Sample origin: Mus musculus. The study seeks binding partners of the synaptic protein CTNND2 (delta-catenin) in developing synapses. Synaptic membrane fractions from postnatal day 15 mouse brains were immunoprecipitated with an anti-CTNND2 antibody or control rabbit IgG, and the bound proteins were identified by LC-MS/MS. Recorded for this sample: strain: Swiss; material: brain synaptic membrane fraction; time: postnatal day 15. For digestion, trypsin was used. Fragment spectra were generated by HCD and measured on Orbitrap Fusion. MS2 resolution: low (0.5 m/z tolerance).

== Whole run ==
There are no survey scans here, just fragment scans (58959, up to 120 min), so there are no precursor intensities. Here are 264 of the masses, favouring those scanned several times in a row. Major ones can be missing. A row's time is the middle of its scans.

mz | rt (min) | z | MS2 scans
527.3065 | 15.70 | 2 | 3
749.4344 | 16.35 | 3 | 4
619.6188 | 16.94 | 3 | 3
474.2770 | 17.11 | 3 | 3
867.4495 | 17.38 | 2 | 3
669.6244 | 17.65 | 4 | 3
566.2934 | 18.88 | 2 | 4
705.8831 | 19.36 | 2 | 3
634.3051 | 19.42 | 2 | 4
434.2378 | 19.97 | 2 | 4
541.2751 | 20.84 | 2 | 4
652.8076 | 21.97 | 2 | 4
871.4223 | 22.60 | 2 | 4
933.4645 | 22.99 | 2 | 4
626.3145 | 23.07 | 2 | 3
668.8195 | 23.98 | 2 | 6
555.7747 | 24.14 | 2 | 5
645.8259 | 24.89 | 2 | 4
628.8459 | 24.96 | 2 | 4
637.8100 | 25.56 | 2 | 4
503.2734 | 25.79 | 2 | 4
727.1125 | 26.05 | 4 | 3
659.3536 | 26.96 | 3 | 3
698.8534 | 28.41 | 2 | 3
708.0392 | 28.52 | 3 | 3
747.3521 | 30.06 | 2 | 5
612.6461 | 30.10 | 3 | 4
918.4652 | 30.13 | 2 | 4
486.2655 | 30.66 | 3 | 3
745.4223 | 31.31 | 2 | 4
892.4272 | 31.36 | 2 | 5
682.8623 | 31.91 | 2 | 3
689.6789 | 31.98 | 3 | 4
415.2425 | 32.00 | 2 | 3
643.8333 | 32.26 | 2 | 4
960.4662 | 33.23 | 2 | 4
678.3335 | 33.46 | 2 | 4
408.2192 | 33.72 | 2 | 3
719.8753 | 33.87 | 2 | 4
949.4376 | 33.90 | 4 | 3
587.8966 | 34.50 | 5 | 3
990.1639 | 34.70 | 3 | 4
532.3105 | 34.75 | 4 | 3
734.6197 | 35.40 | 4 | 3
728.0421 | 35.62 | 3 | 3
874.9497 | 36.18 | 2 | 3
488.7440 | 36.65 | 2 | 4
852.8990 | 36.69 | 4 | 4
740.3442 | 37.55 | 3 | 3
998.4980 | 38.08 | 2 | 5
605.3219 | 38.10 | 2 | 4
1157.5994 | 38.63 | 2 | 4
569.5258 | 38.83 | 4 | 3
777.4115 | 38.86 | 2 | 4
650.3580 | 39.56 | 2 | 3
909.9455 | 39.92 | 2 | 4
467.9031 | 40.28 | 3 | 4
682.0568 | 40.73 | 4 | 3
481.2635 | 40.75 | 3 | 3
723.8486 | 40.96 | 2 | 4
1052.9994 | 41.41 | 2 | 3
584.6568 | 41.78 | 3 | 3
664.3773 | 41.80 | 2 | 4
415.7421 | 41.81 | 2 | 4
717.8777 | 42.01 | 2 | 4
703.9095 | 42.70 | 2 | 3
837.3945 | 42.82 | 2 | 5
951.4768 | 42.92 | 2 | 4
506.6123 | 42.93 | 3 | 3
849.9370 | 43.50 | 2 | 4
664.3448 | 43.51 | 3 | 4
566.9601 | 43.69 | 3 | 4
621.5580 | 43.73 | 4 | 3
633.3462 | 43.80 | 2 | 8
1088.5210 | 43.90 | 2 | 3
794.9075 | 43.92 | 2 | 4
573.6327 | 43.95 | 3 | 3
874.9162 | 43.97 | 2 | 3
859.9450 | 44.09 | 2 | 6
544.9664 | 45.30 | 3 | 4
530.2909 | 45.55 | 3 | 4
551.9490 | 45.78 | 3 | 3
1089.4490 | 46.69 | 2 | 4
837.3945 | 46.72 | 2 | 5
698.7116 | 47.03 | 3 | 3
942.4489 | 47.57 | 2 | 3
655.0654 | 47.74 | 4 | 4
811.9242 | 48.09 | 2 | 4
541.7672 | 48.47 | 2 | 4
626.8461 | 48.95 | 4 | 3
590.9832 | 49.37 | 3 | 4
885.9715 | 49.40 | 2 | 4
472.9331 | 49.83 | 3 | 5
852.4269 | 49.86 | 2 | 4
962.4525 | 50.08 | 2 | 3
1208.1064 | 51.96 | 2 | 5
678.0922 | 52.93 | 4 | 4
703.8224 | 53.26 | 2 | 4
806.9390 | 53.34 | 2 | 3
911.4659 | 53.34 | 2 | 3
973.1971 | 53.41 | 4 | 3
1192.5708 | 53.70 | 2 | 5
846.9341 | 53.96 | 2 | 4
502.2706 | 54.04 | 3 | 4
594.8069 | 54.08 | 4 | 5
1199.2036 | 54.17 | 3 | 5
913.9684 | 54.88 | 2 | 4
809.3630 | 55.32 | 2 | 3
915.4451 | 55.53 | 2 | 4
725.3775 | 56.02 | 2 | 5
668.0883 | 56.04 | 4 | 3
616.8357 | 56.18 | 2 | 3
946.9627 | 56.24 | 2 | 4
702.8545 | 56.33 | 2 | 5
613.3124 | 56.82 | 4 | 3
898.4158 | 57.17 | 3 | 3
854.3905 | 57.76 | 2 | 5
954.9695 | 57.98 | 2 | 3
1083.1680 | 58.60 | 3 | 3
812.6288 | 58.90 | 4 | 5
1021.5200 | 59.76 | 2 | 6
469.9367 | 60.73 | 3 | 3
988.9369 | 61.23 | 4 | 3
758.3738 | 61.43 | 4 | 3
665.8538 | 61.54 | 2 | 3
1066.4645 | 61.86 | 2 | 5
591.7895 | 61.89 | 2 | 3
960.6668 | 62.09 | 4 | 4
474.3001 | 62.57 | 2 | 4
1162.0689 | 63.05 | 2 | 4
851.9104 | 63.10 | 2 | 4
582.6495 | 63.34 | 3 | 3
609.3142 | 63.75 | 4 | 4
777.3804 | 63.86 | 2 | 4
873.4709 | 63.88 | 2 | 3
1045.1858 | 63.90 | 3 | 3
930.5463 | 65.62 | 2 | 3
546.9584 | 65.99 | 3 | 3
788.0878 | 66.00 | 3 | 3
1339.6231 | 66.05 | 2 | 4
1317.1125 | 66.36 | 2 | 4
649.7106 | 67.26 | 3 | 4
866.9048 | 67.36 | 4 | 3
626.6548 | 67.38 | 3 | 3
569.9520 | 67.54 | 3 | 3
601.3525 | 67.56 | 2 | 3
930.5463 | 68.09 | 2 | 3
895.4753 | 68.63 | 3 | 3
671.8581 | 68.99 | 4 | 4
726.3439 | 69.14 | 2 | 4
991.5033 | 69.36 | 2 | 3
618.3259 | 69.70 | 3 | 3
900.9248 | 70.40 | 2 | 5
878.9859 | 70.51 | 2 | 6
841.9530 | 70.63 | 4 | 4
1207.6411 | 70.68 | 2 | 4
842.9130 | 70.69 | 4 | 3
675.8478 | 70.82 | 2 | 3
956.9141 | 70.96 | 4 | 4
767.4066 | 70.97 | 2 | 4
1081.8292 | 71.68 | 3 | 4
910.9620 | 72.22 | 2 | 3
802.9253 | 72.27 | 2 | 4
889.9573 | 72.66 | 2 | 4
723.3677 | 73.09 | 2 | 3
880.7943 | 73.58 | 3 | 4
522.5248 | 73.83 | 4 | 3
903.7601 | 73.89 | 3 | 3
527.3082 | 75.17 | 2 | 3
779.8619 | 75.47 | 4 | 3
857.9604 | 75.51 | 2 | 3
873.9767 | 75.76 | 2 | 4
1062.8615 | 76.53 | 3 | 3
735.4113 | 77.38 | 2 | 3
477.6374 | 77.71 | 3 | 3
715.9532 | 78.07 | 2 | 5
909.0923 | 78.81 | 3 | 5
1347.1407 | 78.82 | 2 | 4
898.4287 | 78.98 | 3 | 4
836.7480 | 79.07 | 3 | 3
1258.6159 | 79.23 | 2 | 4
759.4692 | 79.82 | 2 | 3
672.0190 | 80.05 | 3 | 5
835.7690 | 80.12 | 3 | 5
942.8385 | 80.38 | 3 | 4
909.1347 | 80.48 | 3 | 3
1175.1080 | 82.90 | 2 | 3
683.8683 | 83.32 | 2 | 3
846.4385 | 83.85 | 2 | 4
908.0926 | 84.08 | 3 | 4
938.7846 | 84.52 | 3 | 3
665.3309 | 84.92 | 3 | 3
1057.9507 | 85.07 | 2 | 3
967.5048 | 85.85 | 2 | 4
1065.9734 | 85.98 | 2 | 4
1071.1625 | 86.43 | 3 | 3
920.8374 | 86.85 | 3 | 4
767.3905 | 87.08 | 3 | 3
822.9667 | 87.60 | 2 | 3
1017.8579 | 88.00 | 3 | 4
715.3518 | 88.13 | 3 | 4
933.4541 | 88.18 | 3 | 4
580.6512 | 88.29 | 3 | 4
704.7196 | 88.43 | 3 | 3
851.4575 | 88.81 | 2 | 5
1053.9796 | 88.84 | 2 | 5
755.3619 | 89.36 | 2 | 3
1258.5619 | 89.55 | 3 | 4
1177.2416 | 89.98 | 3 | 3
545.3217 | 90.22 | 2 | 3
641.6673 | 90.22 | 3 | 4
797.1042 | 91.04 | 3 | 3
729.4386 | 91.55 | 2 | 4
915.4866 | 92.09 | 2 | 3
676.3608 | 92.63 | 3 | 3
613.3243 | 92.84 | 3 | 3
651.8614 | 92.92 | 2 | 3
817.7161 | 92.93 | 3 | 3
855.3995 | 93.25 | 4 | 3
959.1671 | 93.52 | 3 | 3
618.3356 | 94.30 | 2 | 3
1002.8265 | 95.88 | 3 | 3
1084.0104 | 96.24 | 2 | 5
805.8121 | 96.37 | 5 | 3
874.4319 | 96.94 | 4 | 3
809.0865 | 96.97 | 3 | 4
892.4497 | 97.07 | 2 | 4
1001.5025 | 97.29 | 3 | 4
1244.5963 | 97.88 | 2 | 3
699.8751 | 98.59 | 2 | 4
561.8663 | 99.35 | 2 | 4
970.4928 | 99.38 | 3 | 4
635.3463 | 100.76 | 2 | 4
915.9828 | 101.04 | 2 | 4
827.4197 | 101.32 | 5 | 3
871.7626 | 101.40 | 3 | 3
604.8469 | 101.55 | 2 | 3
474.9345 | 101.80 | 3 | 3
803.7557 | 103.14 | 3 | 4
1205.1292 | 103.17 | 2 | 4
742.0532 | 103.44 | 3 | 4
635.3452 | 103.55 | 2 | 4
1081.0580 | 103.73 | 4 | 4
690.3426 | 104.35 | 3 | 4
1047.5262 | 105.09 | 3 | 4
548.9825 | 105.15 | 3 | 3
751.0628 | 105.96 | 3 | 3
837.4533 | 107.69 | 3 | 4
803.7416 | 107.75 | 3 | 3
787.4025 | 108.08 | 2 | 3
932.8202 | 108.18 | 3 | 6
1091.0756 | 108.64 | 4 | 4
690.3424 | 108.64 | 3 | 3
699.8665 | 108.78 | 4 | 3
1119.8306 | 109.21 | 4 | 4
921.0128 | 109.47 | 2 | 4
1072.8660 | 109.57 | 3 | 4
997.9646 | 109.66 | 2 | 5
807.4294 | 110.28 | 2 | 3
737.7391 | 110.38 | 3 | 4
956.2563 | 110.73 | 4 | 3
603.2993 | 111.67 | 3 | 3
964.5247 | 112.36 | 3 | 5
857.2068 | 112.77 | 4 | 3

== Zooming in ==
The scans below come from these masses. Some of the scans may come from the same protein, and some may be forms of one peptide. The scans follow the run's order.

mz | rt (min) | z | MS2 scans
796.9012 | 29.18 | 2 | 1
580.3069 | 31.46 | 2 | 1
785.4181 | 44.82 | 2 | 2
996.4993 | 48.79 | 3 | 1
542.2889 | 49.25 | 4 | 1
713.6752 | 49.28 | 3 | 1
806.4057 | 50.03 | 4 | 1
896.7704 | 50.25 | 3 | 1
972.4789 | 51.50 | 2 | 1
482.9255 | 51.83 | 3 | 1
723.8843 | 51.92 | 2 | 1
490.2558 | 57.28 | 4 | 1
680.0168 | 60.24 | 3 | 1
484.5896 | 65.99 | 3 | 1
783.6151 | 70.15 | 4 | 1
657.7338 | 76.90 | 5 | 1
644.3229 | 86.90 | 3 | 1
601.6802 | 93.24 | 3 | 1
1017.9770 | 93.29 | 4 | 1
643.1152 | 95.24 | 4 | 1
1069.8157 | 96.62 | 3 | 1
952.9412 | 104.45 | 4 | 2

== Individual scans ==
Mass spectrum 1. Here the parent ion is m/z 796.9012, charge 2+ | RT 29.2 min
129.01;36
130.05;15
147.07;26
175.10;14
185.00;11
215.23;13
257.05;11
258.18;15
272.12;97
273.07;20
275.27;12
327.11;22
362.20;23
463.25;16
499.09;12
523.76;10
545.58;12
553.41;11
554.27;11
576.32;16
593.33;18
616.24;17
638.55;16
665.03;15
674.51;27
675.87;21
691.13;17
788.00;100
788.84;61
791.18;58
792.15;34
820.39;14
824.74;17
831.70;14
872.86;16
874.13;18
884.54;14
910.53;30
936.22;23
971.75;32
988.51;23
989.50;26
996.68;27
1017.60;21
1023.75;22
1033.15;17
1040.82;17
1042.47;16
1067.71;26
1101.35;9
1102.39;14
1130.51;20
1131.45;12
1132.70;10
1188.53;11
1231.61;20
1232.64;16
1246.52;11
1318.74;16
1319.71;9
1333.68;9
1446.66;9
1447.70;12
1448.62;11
Marked peaks: 147.07 y1 +K | 275.27 y2 +Q | 362.20 y3 +S | 463.25 y4 +T | 576.32 y5 +L | 675.87 y11^2 | 1017.60 b8 | 1130.51 b9 +L | 1231.61 b10 +T | 1318.74 b11 +S | 1446.66 b12 +Q | 129.01 y1-18 | 258.18 y2-17 | 1333.68 y11-17 | 215.23 a2 | 989.50 a8 | 788.00 precursor-18^2 | 1131.45 b9 13C | 1319.71 b11 13C
Candidate peptides: {"EITEREMQLTSQK": 0.99}
From: Citron Rho-interacting kinase (Cit, P49025)

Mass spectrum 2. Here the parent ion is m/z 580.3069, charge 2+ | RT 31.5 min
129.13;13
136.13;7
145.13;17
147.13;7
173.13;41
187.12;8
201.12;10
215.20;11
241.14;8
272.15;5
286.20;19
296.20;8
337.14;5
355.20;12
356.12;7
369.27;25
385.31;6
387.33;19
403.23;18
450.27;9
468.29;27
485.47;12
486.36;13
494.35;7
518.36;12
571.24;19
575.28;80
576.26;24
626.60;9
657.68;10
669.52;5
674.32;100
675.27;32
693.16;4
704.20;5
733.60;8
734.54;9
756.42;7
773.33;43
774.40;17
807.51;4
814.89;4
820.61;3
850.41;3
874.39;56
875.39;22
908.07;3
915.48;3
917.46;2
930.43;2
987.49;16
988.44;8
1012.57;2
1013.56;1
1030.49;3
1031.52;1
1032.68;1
Marked peaks: 147.13 y1 +K | 518.36 y4 +ELE | 674.32 y5 +R | 874.39 y7 +AE | 1030.49 y8 +R | 286.20 b2 +ER | 486.36 b4 +AE | 129.13 y1-18 | 1012.57 y8-18 | 468.29 b4-18 | 571.24 precursor-18^2 | 675.27 y5 13C | 875.39 y7 13C | 1031.52 y8 13C
Candidate peptides: {"ERAERELEK": 0.90}
From: Citron Rho-interacting kinase (Cit, P49025)

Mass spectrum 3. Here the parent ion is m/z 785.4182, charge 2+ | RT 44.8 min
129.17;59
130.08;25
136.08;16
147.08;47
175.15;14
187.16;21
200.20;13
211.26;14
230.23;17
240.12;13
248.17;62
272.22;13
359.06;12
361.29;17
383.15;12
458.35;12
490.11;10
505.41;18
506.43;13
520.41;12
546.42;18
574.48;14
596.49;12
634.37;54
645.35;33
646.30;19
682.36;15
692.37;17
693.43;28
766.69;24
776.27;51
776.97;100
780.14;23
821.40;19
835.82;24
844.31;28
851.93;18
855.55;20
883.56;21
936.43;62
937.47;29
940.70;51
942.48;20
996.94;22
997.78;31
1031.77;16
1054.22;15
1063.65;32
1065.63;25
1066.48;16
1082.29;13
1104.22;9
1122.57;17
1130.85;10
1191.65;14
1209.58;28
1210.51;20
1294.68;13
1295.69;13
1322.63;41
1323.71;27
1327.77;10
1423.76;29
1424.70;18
Marked peaks: 147.08 y1 +K | 248.17 y2 +T | 361.29 y3 +L | 505.41 y5 +GS | 634.37 y6 +E | 383.15 b3 +RII | 546.42 b4 +Y | 693.43 b5 +F | 821.40 b6 +Q | 936.43 b7 +D | 1065.63 b8 +E | 1122.57 b9 +G | 1209.58 b10 +S | 1322.63 b11 +L | 1423.76 b12 +T | 230.23 y2-18 | 1191.65 b10-18 | 129.17 a1 | 1294.68 a11 | 776.27 precursor-18^2 | 136.08 immonium Y | 937.47 b7 13C | 1066.48 b8 13C | 1210.51 b10 13C | 1323.71 b11 13C | 1424.70 b12 13C
Candidate peptides: {"RIIYFQDEGSLTK": 0.99}
From: Spondin-1 (Spon1, Q8VCC9)

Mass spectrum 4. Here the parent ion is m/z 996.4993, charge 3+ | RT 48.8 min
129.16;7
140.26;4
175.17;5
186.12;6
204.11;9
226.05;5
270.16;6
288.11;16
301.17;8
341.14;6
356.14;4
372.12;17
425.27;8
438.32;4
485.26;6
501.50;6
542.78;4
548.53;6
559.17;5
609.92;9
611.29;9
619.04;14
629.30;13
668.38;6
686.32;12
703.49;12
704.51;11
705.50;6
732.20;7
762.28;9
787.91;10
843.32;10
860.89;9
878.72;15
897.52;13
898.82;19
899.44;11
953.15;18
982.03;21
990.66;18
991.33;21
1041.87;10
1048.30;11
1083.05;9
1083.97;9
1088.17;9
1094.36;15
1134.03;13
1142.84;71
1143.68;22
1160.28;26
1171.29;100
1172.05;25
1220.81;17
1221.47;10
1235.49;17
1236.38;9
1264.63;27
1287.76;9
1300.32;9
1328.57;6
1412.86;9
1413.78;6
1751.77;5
Marked peaks: 204.11 y2 +GK | 485.26 y5 +IPA | 1094.36 y20^2 | 1142.84 y21^2 +P | 762.28 y21^3 | 1171.29 y22^2 +G | 1220.81 y23^2 +V | 1264.63 y24^2 +S | 843.32 y24^3 | 1328.57 y26^2 +GA | 175.17 b2 +SS | 1083.97 b22^2 | 129.16 y1-18 | 186.12 y2-18 | 629.30 b8-18 | 686.32 b9-18 | 372.12 y4 or b5-18 | 1134.03 y21-17^2 or y21-18^2 | 990.66 precursor-18^3
Candidate peptides: {"SSGTGASVGPPQPSDQDTLVQRAEHIPAGK": 0.90}
From: PDZ and LIM domain protein 5 (Pdlim5, Q8CI51)

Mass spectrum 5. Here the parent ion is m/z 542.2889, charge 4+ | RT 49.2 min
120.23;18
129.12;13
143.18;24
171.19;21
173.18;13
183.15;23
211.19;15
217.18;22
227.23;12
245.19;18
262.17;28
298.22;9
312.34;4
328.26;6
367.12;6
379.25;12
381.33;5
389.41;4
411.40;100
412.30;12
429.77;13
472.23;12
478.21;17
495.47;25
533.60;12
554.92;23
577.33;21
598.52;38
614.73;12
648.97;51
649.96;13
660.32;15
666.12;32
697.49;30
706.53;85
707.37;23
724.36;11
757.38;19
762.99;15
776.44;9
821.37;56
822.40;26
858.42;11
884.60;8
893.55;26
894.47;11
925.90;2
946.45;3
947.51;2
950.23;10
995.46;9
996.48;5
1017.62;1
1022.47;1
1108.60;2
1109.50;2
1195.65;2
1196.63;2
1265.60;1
Marked peaks: 389.41 y3 +NKK | 367.12 y6^2 +SKE | 995.46 y8 +DF | 1108.60 y9 +L | 554.92 y9^2 | 1195.65 y10 +S | 598.52 y10^2 | 648.97 y11^2 +T | 706.53 y12^2 +D | 762.99 y13^2 +L | 893.55 y16^2 +SSS | 950.23 y17^2 +L | 666.12 y18^3 +P | 171.19 b2 +VA | 381.33 b4 +PL | 946.45 b18^2 | 129.12 y1-18 | 697.49 y12-18^2 | 884.60 y16-18^2 | 577.33 b12-18^2 | 143.18 a2 | 120.23 immonium F | 996.48 y8 13C | 1109.50 y9 13C | 1196.63 y10 13C
Candidate peptides: {"VAPLSSSLDTSLDFSKENKK": 0.99}
From: UV radiation resistance-associated protein (Uvrag, Q8K245)

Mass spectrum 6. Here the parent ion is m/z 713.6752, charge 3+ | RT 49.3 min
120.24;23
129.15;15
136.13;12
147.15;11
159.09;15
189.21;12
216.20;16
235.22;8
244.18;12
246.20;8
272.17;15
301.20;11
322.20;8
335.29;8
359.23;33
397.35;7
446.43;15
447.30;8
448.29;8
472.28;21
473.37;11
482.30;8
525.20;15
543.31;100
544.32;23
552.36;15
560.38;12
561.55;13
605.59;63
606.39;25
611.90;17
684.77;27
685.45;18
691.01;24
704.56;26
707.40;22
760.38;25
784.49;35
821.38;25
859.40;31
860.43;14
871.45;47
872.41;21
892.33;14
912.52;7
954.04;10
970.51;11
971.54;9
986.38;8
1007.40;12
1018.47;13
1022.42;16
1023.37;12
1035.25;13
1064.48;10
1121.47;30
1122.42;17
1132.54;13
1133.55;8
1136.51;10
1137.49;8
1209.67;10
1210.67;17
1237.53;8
Marked peaks: 147.15 y1 +K | 359.23 y3 +PD | 543.31 y5 +PS | 784.49 y8 +AGI | 871.45 y9 +S | 1018.47 y10 +F | 1132.54 y12 +GG | 560.38 b5 | 707.40 b6 +F | 821.38 b8 +GG | 892.33 b9 +A | 1007.40 b10 +D | 1064.48 b11 +G | 1121.47 b12 +G | 561.55 b12^2 | 244.18 y2-18 | 552.36 b12-18^2 | 129.15 a1 or y1-18 | 120.24 immonium F | 544.32 y5 13C | 872.41 y9 13C | 1122.42 b12 13C | 1133.55 y12 13C
Candidate peptides: {"RQSSTFGGADGGFSAGIPSPDK": 0.99}
From: UV radiation resistance-associated protein (Uvrag, Q8K245)

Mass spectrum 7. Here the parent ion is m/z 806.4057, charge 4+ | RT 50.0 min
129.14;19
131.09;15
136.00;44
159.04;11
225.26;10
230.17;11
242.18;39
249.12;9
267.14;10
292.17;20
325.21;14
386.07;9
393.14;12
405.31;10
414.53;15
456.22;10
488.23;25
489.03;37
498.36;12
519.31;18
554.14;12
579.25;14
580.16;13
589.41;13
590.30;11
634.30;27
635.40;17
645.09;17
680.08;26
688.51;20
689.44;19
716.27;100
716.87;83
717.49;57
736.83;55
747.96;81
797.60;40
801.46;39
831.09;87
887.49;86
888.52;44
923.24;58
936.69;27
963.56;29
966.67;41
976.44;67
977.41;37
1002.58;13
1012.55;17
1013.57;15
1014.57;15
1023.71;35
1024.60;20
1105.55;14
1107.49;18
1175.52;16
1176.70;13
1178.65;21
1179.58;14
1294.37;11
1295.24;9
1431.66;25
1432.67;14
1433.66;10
Marked peaks: 519.31 y4 | 976.44 y9 | 489.03 y9^2 | 1107.49 y10 +M | 1178.65 y11 +A | 1431.66 y14 +PGV | 716.27 y14^2 | 831.09 y16^2 +TQ | 887.49 y17^2 +L | 923.24 y18^2 +A | 966.67 y19^2 +S | 1023.71 y20^2 +N | 242.18 b2 +LQ | 405.31 b3 +Y | 267.14 b4^2 +K | 1012.55 b9 | 1175.52 b10 +Y | 129.14 y1-18 | 1014.57 y20-18^2 | 963.56 b18-18^2 | 634.30 y5 or b5 | 1294.37 b25^2 or y25^2 | 801.46 precursor-18^4 | 136.00 immonium Y | 977.41 y9 13C | 1176.70 b10 13C | 1179.58 y11 13C | 1432.67 y14 13C
Candidate peptides: {"LQYKTPPPSYNSALTQPGVAMPTSGDSERK at M+2": 0.95}
From: UV radiation resistance-associated protein (Uvrag, Q8K245)

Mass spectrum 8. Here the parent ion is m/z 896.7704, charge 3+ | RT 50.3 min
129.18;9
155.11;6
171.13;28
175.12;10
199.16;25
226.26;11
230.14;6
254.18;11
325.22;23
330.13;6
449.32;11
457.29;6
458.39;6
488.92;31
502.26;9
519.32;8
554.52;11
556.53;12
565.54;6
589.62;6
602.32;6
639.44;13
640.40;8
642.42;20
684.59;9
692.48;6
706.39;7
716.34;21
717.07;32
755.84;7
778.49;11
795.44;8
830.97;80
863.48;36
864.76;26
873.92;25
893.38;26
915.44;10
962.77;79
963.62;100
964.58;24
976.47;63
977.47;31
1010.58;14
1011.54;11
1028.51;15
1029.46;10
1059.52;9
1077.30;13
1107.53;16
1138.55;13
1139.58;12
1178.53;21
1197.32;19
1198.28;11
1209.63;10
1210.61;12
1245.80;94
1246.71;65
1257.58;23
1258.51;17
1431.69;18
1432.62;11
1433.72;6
Marked peaks: 519.32 y4 | 778.49 y7 +SGD | 976.47 y9 +PT | 488.92 y9^2 | 1107.53 y10 +M | 1178.53 y11 +A | 639.44 y12^2 +V | 1431.69 y14 +PG | 716.34 y14^2 | 830.97 y16^2 +TQ | 1197.32 y23^2 | 1245.80 y24^2 +P | 863.48 y25^3 +P | 199.16 b2 +TP | 915.44 b9 | 458.39 b9^2 | 1028.51 b10 +L | 1257.58 b12 +TQ | 706.39 b14^2 +PG | 755.84 b15^2 +V | 129.18 y1-18 | 502.26 y4-17 | 1010.58 b10-18 | 171.13 a2 | 554.52 y16^3 or y10^2 | 977.47 y9 13C | 1011.54 b10-18 13C | 1029.46 b10 13C | 1258.51 b12 13C | 1432.62 y14 13C
Candidate peptides: {"TPPPSYNSALTQPGVAMPTSGDSERK": 0.90}
From: UV radiation resistance-associated protein (Uvrag, Q8K245)

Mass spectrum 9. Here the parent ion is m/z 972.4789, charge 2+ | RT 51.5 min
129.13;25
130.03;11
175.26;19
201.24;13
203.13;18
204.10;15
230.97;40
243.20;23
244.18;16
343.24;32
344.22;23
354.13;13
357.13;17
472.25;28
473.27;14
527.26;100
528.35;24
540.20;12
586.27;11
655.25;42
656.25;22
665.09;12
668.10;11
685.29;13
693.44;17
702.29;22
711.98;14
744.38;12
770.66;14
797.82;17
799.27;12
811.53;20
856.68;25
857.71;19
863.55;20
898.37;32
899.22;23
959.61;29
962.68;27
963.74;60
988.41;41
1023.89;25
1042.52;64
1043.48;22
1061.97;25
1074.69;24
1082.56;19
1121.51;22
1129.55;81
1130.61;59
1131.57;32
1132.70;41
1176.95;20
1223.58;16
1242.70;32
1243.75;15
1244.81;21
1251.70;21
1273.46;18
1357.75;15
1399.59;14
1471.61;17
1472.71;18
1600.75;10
Marked peaks: 175.26 y1 +R | 343.24 y3 +PA | 527.26 y5 +PS | 655.25 y6 +Q | 811.53 y8 +GV | 898.37 y9 +S | 1042.52 y11 +GS | 1129.55 y12 +S | 1242.70 y13 +L | 1357.75 y14 +D | 1471.61 y15 +N | 1600.75 y16 +E | 230.97 b2 +MV | 702.29 b6 | 959.61 b9 +LSG | 685.29 b6-17 | 1399.59 b14-18 | 203.13 a2 | 963.74 precursor-18^2 | 528.35 y5 13C | 656.25 y6 13C | 899.22 y9 13C | 1043.48 y11 13C | 1130.61 y12 13C | 1243.75 y13 13C | 1472.71 y15 13C
Candidate peptides: {"MVIENDLSGSSGVQPSPAR": 0.99}
From: Disabled 2 interacting protein (Dab2ip, F6QQP6)

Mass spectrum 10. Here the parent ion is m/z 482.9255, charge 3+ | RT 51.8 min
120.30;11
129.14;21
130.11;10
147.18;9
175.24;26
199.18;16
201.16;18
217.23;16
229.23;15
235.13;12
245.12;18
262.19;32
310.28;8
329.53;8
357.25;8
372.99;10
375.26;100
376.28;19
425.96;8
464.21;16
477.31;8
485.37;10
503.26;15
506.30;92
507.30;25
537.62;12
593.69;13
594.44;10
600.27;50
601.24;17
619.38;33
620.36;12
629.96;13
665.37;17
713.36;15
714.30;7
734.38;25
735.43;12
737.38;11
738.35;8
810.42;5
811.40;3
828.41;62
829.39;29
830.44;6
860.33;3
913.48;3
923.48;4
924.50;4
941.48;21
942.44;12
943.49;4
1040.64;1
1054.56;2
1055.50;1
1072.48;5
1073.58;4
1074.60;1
Marked peaks: 175.24 y1 +R | 262.19 y2 +S | 375.26 y3 +I | 506.30 y4 +M | 619.38 y5 +L | 310.28 y5^2 | 734.38 y6 +D | 485.37 b4 | 600.27 b5 +D | 713.36 b6 +I | 828.41 b7 +D | 941.48 b8 +L | 1072.48 b9 +M | 245.12 y2-17 | 810.42 b7-18 | 923.48 b8-18 | 1054.56 b9-18 | 913.48 a8 | 357.25 b6^2 or y3-18 | 477.31 precursor-18^3 | 376.28 y3 13C | 507.30 y4 13C | 601.24 b5 13C | 620.36 y5 13C | 714.30 b6 13C | 735.43 y6 13C | 829.39 b7 13C | 942.44 b8 13C
Candidate peptides: {"KINEDIDLMISR": 0.99}
From: Myocyte-specific enhancer factor 2C (Mef2c, Q8CFN5)

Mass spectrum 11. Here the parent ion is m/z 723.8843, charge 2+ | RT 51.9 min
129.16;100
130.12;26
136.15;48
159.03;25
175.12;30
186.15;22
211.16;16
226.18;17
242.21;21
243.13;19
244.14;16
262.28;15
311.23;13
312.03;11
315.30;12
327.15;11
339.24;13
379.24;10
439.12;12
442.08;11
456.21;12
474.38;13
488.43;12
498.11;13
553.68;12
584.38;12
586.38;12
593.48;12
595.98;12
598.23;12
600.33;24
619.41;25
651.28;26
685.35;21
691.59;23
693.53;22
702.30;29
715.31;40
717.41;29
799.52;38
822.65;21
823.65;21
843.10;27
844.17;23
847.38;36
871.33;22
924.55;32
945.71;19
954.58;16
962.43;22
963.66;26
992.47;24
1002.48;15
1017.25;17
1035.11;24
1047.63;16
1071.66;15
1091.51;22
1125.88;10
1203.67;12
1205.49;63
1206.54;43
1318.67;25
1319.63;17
The same neutral mass as scan 10, at another charge and at about the same time. Recurring here: scan 10's b5, y1, y2 and y5.
Marked peaks: 175.12 y1 +R | 262.28 y2 +S | 619.41 y5 +LMI | 847.38 y7 +ID | 962.43 y8 +D | 1091.51 y9 +E | 1205.49 y10 +N | 1318.67 y11 +I | 242.21 b2 +KI | 600.33 b5 +NED | 593.48 b10^2 | 717.41 y6-17 | 339.24 b3-17 | 924.55 b8-17 | 685.35 a6 | 715.31 precursor-18^2 | 1206.54 y10 13C | 1319.63 y11 13C
Candidate peptides: {"KINEDIDLMISR": 0.99}
From: Myocyte-specific enhancer factor 2C (Mef2c, Q8CFN5)

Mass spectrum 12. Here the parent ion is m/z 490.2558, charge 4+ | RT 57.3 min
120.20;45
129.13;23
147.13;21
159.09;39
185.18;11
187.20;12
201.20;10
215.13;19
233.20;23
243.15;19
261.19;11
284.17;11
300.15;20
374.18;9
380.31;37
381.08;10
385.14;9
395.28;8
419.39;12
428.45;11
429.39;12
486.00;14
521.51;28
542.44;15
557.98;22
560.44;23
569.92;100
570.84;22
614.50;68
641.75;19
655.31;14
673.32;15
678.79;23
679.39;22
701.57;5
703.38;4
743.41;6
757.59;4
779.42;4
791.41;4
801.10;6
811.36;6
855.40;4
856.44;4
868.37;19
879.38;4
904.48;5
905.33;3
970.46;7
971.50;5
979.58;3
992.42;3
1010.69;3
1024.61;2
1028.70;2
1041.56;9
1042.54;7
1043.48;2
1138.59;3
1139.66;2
Marked peaks: 147.13 y1 +K | 855.40 y7 | 428.45 y7^2 | 1041.56 y9 +AD | 521.51 y9^2 | 1138.59 y10 +P | 569.92 y10^2 | 380.31 y10^3 | 429.39 y11^3 +F | 743.41 y13^2 +SL | 801.10 y14^2 +D | 261.19 b2 +LF | 560.44 b5 +PDS | 673.32 b6 +L | 129.13 y1-18 | 655.31 b6-18 | 233.20 a2 | 243.15 b2-18 or y2-17 | 120.20 immonium F | 1042.54 y9 13C | 1139.66 y10 13C
Candidate peptides: {"LFPDSLFPADSEHNKLK": 0.99}
From: Mitogen-activated protein kinase 10 (Mapk10, Q61831)

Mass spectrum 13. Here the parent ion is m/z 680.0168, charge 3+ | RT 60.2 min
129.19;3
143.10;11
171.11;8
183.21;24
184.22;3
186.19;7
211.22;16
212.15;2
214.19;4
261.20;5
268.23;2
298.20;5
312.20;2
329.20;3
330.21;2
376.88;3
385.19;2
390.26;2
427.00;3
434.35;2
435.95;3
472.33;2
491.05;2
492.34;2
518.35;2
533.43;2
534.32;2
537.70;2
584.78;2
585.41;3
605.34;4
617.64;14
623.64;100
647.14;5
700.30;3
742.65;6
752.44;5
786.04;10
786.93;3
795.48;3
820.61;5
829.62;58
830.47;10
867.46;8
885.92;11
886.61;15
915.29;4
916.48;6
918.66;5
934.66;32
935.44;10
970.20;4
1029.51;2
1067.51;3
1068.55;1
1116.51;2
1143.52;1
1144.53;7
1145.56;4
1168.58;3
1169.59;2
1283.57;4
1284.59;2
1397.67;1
Compared with scan 5, this peptide measures about 128.10 Da lighter. Recurring here: that scan's b2. Shifted by that mass, divided by the ion's charge: scan 5's y3 to 261.20 (y2 here), y8 to 867.46 (y7 here), y10 to 1067.51 (y9 here), y16^2 to 829.62 (y15^2 here), y17^2 to 885.92 (y16^2 here).
Marked peaks: 261.20 y2 +NK | 390.26 y3 +E | 518.35 y4 +K | 605.34 y5 +S | 752.44 y6 +F | 376.88 y6^2 | 867.46 y7 +D | 434.35 y7^2 | 1067.51 y9 +SL | 1168.58 y10 +T | 1283.57 y11 +D | 742.65 y13^2 +SL | 786.04 y14^2 +S | 829.62 y15^2 +S | 885.92 y16^2 +L | 934.66 y17^2 +P | 623.64 y17^3 | 970.20 y18^2 +A | 647.14 y18^3 | 171.11 b2 +VA | 268.23 b3 +P | 435.95 b9^2 | 129.19 y1-18 | 820.61 y15-18^2 | 617.64 y17-18^3 | 427.00 b9-18^2 | 143.10 a2 | 1068.55 y9 13C | 1169.59 y10 13C | 1284.59 y11 13C
Candidate peptides: {"VAPLSSSLDTSLDFSKENK": 0.99}
From: UV radiation resistance-associated protein (Uvrag, Q8K245)

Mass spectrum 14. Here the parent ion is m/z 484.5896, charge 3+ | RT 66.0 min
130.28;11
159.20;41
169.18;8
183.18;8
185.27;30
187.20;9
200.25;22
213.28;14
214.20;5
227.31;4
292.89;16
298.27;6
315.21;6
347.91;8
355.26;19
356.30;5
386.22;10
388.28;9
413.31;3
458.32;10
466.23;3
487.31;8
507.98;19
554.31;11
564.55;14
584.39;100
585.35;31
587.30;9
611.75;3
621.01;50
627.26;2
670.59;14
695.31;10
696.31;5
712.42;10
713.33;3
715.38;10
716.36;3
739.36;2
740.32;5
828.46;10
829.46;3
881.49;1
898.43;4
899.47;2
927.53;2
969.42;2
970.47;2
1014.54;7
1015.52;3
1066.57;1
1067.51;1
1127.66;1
Marked peaks: 388.28 y3 +NVR | 487.31 y4 +V | 584.39 y5 +P | 292.89 y5^2 | 712.42 y6 +Q | 898.43 y7 +W | 969.42 y8 +A | 1066.57 y9 +P | 200.25 b2 +AQ | 386.22 b3 +W | 554.31 b5 +PA | 740.32 b6 +W | 183.18 b2-17 | 466.23 b4-17 | 159.20 immonium W | 585.35 y5 13C | 713.33 y6 13C | 899.47 y7 13C | 1067.51 y9 13C
Candidate peptides: {"AQWPAWQPVNVR": 0.99}
From: Spondin-1 (Spon1, Q8VCC9)

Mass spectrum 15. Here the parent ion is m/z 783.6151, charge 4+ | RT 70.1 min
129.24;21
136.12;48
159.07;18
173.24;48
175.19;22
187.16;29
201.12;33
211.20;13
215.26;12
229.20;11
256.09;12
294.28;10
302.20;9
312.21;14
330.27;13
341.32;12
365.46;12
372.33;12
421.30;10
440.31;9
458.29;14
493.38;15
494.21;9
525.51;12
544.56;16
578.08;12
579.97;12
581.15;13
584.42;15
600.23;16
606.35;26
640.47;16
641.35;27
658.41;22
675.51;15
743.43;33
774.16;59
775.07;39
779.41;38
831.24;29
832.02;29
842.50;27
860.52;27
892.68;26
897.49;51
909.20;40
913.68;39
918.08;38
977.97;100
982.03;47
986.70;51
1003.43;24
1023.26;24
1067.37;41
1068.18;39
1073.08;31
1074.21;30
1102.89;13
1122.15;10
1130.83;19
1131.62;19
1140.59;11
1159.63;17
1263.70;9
Marked peaks: 641.35 y5 | 675.51 y12^2 | 774.16 y14^2 +PT | 913.68 y16^2 +YD | 215.26 b3^2 +YQH | 294.28 b5^2 +TG | 493.38 b9^2 | 1159.63 b11 +CA | 658.41 b6 or y17^3 | 1131.62 y20^2 or a11 | 779.41 precursor-18^4 | 136.12 immonium Y | 159.07 immonium W
Candidate peptides: {"YQHTGAVLDCAFYDPTHAWSGGLDHQ[Deamidated]LK": 0.30, "YQHTGAVLDCAFYDPTHAWSGGLDHQLK at M+1": 0.10}
Either deamidation, or the instrument picked a heavier isotope.
From: Mitotic checkpoint protein BUB3 (Bub3, Q9WVA3), if the peptide is right

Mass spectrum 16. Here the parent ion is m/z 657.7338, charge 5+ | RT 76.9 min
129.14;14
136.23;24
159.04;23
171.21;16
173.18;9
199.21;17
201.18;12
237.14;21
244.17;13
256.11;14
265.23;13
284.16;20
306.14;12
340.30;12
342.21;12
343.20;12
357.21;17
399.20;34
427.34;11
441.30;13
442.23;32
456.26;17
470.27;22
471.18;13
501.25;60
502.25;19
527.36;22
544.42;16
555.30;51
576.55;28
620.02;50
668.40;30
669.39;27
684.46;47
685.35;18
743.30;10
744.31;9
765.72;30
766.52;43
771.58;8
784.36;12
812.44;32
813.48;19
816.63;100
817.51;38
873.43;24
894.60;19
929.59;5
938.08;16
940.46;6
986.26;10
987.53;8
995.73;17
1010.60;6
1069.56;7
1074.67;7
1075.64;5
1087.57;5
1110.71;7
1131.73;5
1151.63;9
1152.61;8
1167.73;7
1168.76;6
Marked peaks: 501.25 y4 | 812.44 y7 +PTI | 940.46 y8 +K | 1151.63 y10 +PN | 576.55 y10^2 | 620.02 y11^2 +S | 684.46 y12^2 +E | 816.63 y14^2 +TY | 894.60 y16^2 +GV | 938.08 y17^2 +S | 995.73 y18^2 +D | 1074.67 y20^2 +GT | 1167.73 y22^2 +DA | 873.43 y24^3 +PW | 199.21 b2 +VV | 442.23 b4 +QD | 555.30 b5 +L | 668.40 b6 +I | 129.14 y1-18 | 171.21 a2 | 527.36 a5 | 159.04 immonium W | 502.25 y4 13C | 813.48 y7 13C | 1152.61 y10 13C
Candidate peptides: {"VVQDLIPWDAGTDSGVTYESPNKPTIPQEK": 0.99}
From: Spondin-1 (Spon1, Q8VCC9)

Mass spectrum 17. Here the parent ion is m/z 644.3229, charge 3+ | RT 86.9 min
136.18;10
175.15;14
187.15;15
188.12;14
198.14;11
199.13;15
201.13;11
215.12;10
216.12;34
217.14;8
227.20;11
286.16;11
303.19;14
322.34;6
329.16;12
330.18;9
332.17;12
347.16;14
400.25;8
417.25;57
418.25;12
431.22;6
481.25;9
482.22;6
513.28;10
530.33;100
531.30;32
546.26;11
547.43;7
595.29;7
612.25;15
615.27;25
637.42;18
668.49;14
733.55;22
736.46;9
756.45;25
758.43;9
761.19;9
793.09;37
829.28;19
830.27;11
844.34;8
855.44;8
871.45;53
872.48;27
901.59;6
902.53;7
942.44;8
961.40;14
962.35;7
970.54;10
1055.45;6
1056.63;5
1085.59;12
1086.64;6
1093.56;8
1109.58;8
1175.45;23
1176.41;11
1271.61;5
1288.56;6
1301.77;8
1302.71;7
Marked peaks: 175.15 y1 +R | 303.19 y2 +Q | 417.25 y3 +N | 530.33 y4 +L | 322.34 y5^2 +L | 756.45 y6 +L | 871.45 y7 +D | 970.54 y8 +V | 1085.59 y9 +D | 1301.77 y11 +SE | 793.09 y14^2 +PSV | 216.12 b2 +NT | 347.16 b3 +M | 961.40 b9 | 481.25 b9^2 | 1175.45 b11 +VD | 1288.56 b12 +L | 286.16 y2-17 | 400.25 y3-17 | 198.14 b2-18 | 199.13 b2-17 | 329.16 b3-18 | 612.25 b6-18 | 1271.61 b12-17 | 513.28 y4-17 or b5-18 | 418.25 y3 13C | 531.30 y4 13C | 872.48 y7 13C | 962.35 b9 13C | 1086.64 y9 13C | 1176.41 b11 13C | 1302.71 y11 13C
Candidate peptides: {"NTMPSVSEDVDLLLNQR": 0.99}
From: Myocyte-specific enhancer factor 2C (Mef2c, Q8CFN5)

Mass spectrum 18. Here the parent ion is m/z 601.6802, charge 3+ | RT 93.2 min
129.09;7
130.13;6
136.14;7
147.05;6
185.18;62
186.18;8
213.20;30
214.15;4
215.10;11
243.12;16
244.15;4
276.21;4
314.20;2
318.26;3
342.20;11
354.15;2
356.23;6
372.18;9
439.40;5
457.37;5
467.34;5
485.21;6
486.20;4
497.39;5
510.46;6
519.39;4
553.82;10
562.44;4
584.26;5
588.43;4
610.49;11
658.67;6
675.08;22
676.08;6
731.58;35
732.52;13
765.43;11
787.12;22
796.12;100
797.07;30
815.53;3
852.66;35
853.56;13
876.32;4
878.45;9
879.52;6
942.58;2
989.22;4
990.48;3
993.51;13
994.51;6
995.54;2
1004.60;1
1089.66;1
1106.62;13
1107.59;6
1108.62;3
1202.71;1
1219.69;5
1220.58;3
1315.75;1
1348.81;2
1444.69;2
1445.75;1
Marked peaks: 147.05 y1 +K | 276.21 y2 +E | 765.43 y6 | 878.45 y7 +L | 993.51 y8 +D | 497.39 y8^2 | 1106.62 y9 +L | 553.82 y9^2 | 1219.69 y10 +I | 610.49 y10^2 | 1348.81 y11 +E | 675.08 y11^2 | 731.58 y12^2 +L | 796.12 y13^2 +E | 852.66 y14^2 +L | 213.20 b2 +VL | 342.20 b3 +E | 129.09 y1-18 | 372.18 y3-17 | 787.12 y13-18^2 | 185.18 a2 | 314.20 a3 | 136.14 immonium Y | 879.52 y7 13C | 994.51 y8 13C | 1107.59 y9 13C | 1220.58 y10 13C
Candidate peptides: {"VLELEILDLYGRLEK": 0.99}
From: Hamartin (Tsc1, Q9EP53)

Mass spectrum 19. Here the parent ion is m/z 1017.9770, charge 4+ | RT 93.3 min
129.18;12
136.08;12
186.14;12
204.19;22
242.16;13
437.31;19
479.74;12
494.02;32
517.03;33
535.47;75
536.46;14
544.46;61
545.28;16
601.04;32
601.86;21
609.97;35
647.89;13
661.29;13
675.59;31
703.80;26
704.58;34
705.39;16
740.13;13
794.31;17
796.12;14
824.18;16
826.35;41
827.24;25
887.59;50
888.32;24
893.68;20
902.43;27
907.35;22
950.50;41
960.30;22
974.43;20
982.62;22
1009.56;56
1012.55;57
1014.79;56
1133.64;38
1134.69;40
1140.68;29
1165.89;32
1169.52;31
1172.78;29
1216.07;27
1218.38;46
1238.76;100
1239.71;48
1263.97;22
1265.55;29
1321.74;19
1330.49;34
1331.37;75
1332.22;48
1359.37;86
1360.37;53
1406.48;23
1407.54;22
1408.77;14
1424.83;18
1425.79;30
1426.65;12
Marked peaks: 647.89 y11^2 | 1133.64 y20^2 | 1331.37 y24^2 | 888.32 y24^3 | 907.35 y25^3 +G | 1425.79 y26^2 +M | 437.31 b7^2 | 494.02 b8^2 +L | 544.46 b9^2 +T | 1218.38 b10 +M | 609.97 b10^2 | 675.59 b11^2 +M | 1406.48 b12 +G | 703.80 b12^2 | 796.12 b14^2 +PS | 1330.49 b24^2 | 974.43 y18-18^2 | 1265.55 b23^2 or b34^3 | 1407.54 b12 13C
Candidate peptides: {"TRHLMSFLTMMGPSPDWNVGLSAEDLCTKECGWVQK at M+1": 0.40, "TRHLMSFLTMMGPSPDWN[Deamidated]VGLSAEDLCTKECGWVQK": 0.05}
From: Spondin-1 (Spon1, Q8VCC9), if the peptide is right

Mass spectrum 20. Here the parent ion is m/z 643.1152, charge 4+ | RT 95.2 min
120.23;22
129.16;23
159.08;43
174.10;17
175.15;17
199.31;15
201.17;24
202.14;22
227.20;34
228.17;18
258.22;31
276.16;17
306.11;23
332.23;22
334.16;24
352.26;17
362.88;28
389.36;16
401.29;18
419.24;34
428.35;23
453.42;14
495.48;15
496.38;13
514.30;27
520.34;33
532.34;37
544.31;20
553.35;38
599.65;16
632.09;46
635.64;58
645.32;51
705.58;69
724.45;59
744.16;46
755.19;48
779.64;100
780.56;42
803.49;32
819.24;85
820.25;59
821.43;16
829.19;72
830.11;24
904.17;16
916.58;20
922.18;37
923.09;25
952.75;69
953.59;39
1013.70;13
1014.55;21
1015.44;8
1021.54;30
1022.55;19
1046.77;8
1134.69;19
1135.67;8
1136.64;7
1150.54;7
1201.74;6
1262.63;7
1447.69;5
Marked peaks: 276.16 y2 +EK | 389.36 y3 +L | 632.09 y5 +KD | 1021.54 y8 +YII | 1134.69 y9 +I | 1262.63 y10 +Q | 705.58 y11^2 +F | 755.19 y12^2 +V | 952.75 y17^2 | 635.64 y17^3 | 553.35 b5 | 129.16 y1-18 | 645.32 b13-18^2 | 174.10 a2 | 819.24 y14^2 or y22^3 | 904.17 y16^2 or b17-18^2 | 120.23 immonium F | 1022.55 y8 13C | 1135.67 y9 13C
Candidate peptides: {"NSLTHIPGIGAVFQIYIIKDLEK": 0.99}
From: Citron Rho-interacting kinase (Cit, P49025)

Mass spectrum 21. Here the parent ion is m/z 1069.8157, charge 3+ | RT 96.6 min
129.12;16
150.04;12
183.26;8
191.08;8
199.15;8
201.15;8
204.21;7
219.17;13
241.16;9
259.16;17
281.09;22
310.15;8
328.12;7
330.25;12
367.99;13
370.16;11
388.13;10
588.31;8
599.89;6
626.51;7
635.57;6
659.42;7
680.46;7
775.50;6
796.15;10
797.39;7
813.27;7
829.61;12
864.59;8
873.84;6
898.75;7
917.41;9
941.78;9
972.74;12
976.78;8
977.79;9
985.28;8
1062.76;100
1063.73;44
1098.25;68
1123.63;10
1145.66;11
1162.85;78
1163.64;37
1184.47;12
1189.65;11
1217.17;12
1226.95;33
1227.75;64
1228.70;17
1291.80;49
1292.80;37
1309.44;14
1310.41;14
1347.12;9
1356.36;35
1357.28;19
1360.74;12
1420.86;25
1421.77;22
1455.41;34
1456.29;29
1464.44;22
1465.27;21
Marked peaks: 150.04 y1 +M | 281.09 y2 +M | 367.99 y3 +S | 599.89 b11^2 | 635.57 b12^2 +A | 1062.76 b19^2 | 1098.25 b20^2 +A | 1162.85 b21^2 +E | 775.50 b21^3 | 1226.95 b22^2 +E | 1291.80 b23^2 +E | 1356.36 b24^2 +E | 1420.86 b25^2 +E | 1464.44 b26^2 +S | 976.78 b26^3 | 388.13 b4-18 | 1347.12 b24-18^2 | 1455.41 b26-18^2
Candidate peptides: {"KYGGITSFENTAIEVDREIAEEEEESMM": 0.90}
From: Sodium-dependent proline transporter (Slc6a7, Q6PGE7)

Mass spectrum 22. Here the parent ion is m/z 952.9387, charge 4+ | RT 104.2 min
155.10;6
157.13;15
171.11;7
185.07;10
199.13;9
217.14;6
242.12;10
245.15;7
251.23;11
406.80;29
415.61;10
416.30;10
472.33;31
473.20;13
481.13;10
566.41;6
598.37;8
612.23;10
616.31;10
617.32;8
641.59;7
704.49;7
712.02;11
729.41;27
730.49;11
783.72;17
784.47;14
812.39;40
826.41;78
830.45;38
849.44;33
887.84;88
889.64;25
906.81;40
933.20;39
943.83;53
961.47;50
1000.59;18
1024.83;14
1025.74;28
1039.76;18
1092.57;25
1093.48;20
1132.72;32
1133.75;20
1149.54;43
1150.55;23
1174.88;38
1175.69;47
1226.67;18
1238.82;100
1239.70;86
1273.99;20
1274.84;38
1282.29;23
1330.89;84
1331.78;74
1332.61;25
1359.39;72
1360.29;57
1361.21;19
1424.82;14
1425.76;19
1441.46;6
Marked peaks: no ion series assigned
Candidate peptides: none found

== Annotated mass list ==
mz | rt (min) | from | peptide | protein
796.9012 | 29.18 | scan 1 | EITEREMQLTSQK | Cit
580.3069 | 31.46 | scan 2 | ERAERELEK | Cit
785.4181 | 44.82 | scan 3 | RIIYFQDEGSLTK | Spon1
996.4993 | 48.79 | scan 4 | SSGTGASVGPPQPSDQDTLVQRAEHIPAGK | Pdlim5
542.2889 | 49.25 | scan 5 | VAPLSSSLDTSLDFSKENKK | Uvrag
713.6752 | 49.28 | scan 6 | RQSSTFGGADGGFSAGIPSPDK | Uvrag
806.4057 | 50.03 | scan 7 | LQYKTPPPSYNSALTQPGVAMPTSGDSERK at M+2 | Uvrag
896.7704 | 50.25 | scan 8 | TPPPSYNSALTQPGVAMPTSGDSERK | Uvrag
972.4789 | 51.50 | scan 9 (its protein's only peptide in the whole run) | MVIENDLSGSSGVQPSPAR | Dab2ip (rests on one peptide)
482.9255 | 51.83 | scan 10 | KINEDIDLMISR | Mef2c
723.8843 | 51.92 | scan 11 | KINEDIDLMISR | Mef2c
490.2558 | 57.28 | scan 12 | LFPDSLFPADSEHNKLK | Mapk10
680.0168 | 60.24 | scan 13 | VAPLSSSLDTSLDFSKENK | Uvrag
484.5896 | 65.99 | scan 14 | AQWPAWQPVNVR | Spon1
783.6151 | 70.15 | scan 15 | YQHTGAVLDCAFYDPTHAWSGGLDHQ[Deamidated]LK (only a guess) | Bub3, if the peptide is right
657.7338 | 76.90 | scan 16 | VVQDLIPWDAGTDSGVTYESPNKPTIPQEK | Spon1
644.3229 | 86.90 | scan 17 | NTMPSVSEDVDLLLNQR | Mef2c
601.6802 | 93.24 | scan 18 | VLELEILDLYGRLEK | Tsc1
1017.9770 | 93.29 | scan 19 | TRHLMSFLTMMGPSPDWNVGLSAEDLCTKECGWVQK at M+1 (only a guess) | Spon1, if the peptide is right
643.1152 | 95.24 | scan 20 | NSLTHIPGIGAVFQIYIIKDLEK | Cit
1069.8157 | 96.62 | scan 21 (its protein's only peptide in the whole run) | KYGGITSFENTAIEVDREIAEEEEESMM | Slc6a7 (rests on one peptide)
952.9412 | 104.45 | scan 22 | not assigned | -

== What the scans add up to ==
- Scans 1, 2 and 20: 3 peptides of Citron Rho-interacting kinase (Cit, P49025). These scans cover residues 666-674, 1038-1050 and 1647-1669 of its 2055 residues.
- Scans 3, 14 and 16: 3 peptides of Spondin-1 (Spon1, Q8VCC9). These scans cover residues 167-179, 287-298 and 346-375 of its 807 residues. Scan 19 may belong here too.
- Scans 5, 6, 7, 8 and 13: 5 peptides of UV radiation resistance-associated protein (Uvrag, Q8K245). These scans cover residues 479-500 and 513-562 of its 698 residues.
- Scans 10, 11 and 17: 2 peptides of Myocyte-specific enhancer factor 2C (Mef2c, Q8CFN5). These scans cover residues 119-130 and 265-281 of its 474 residues.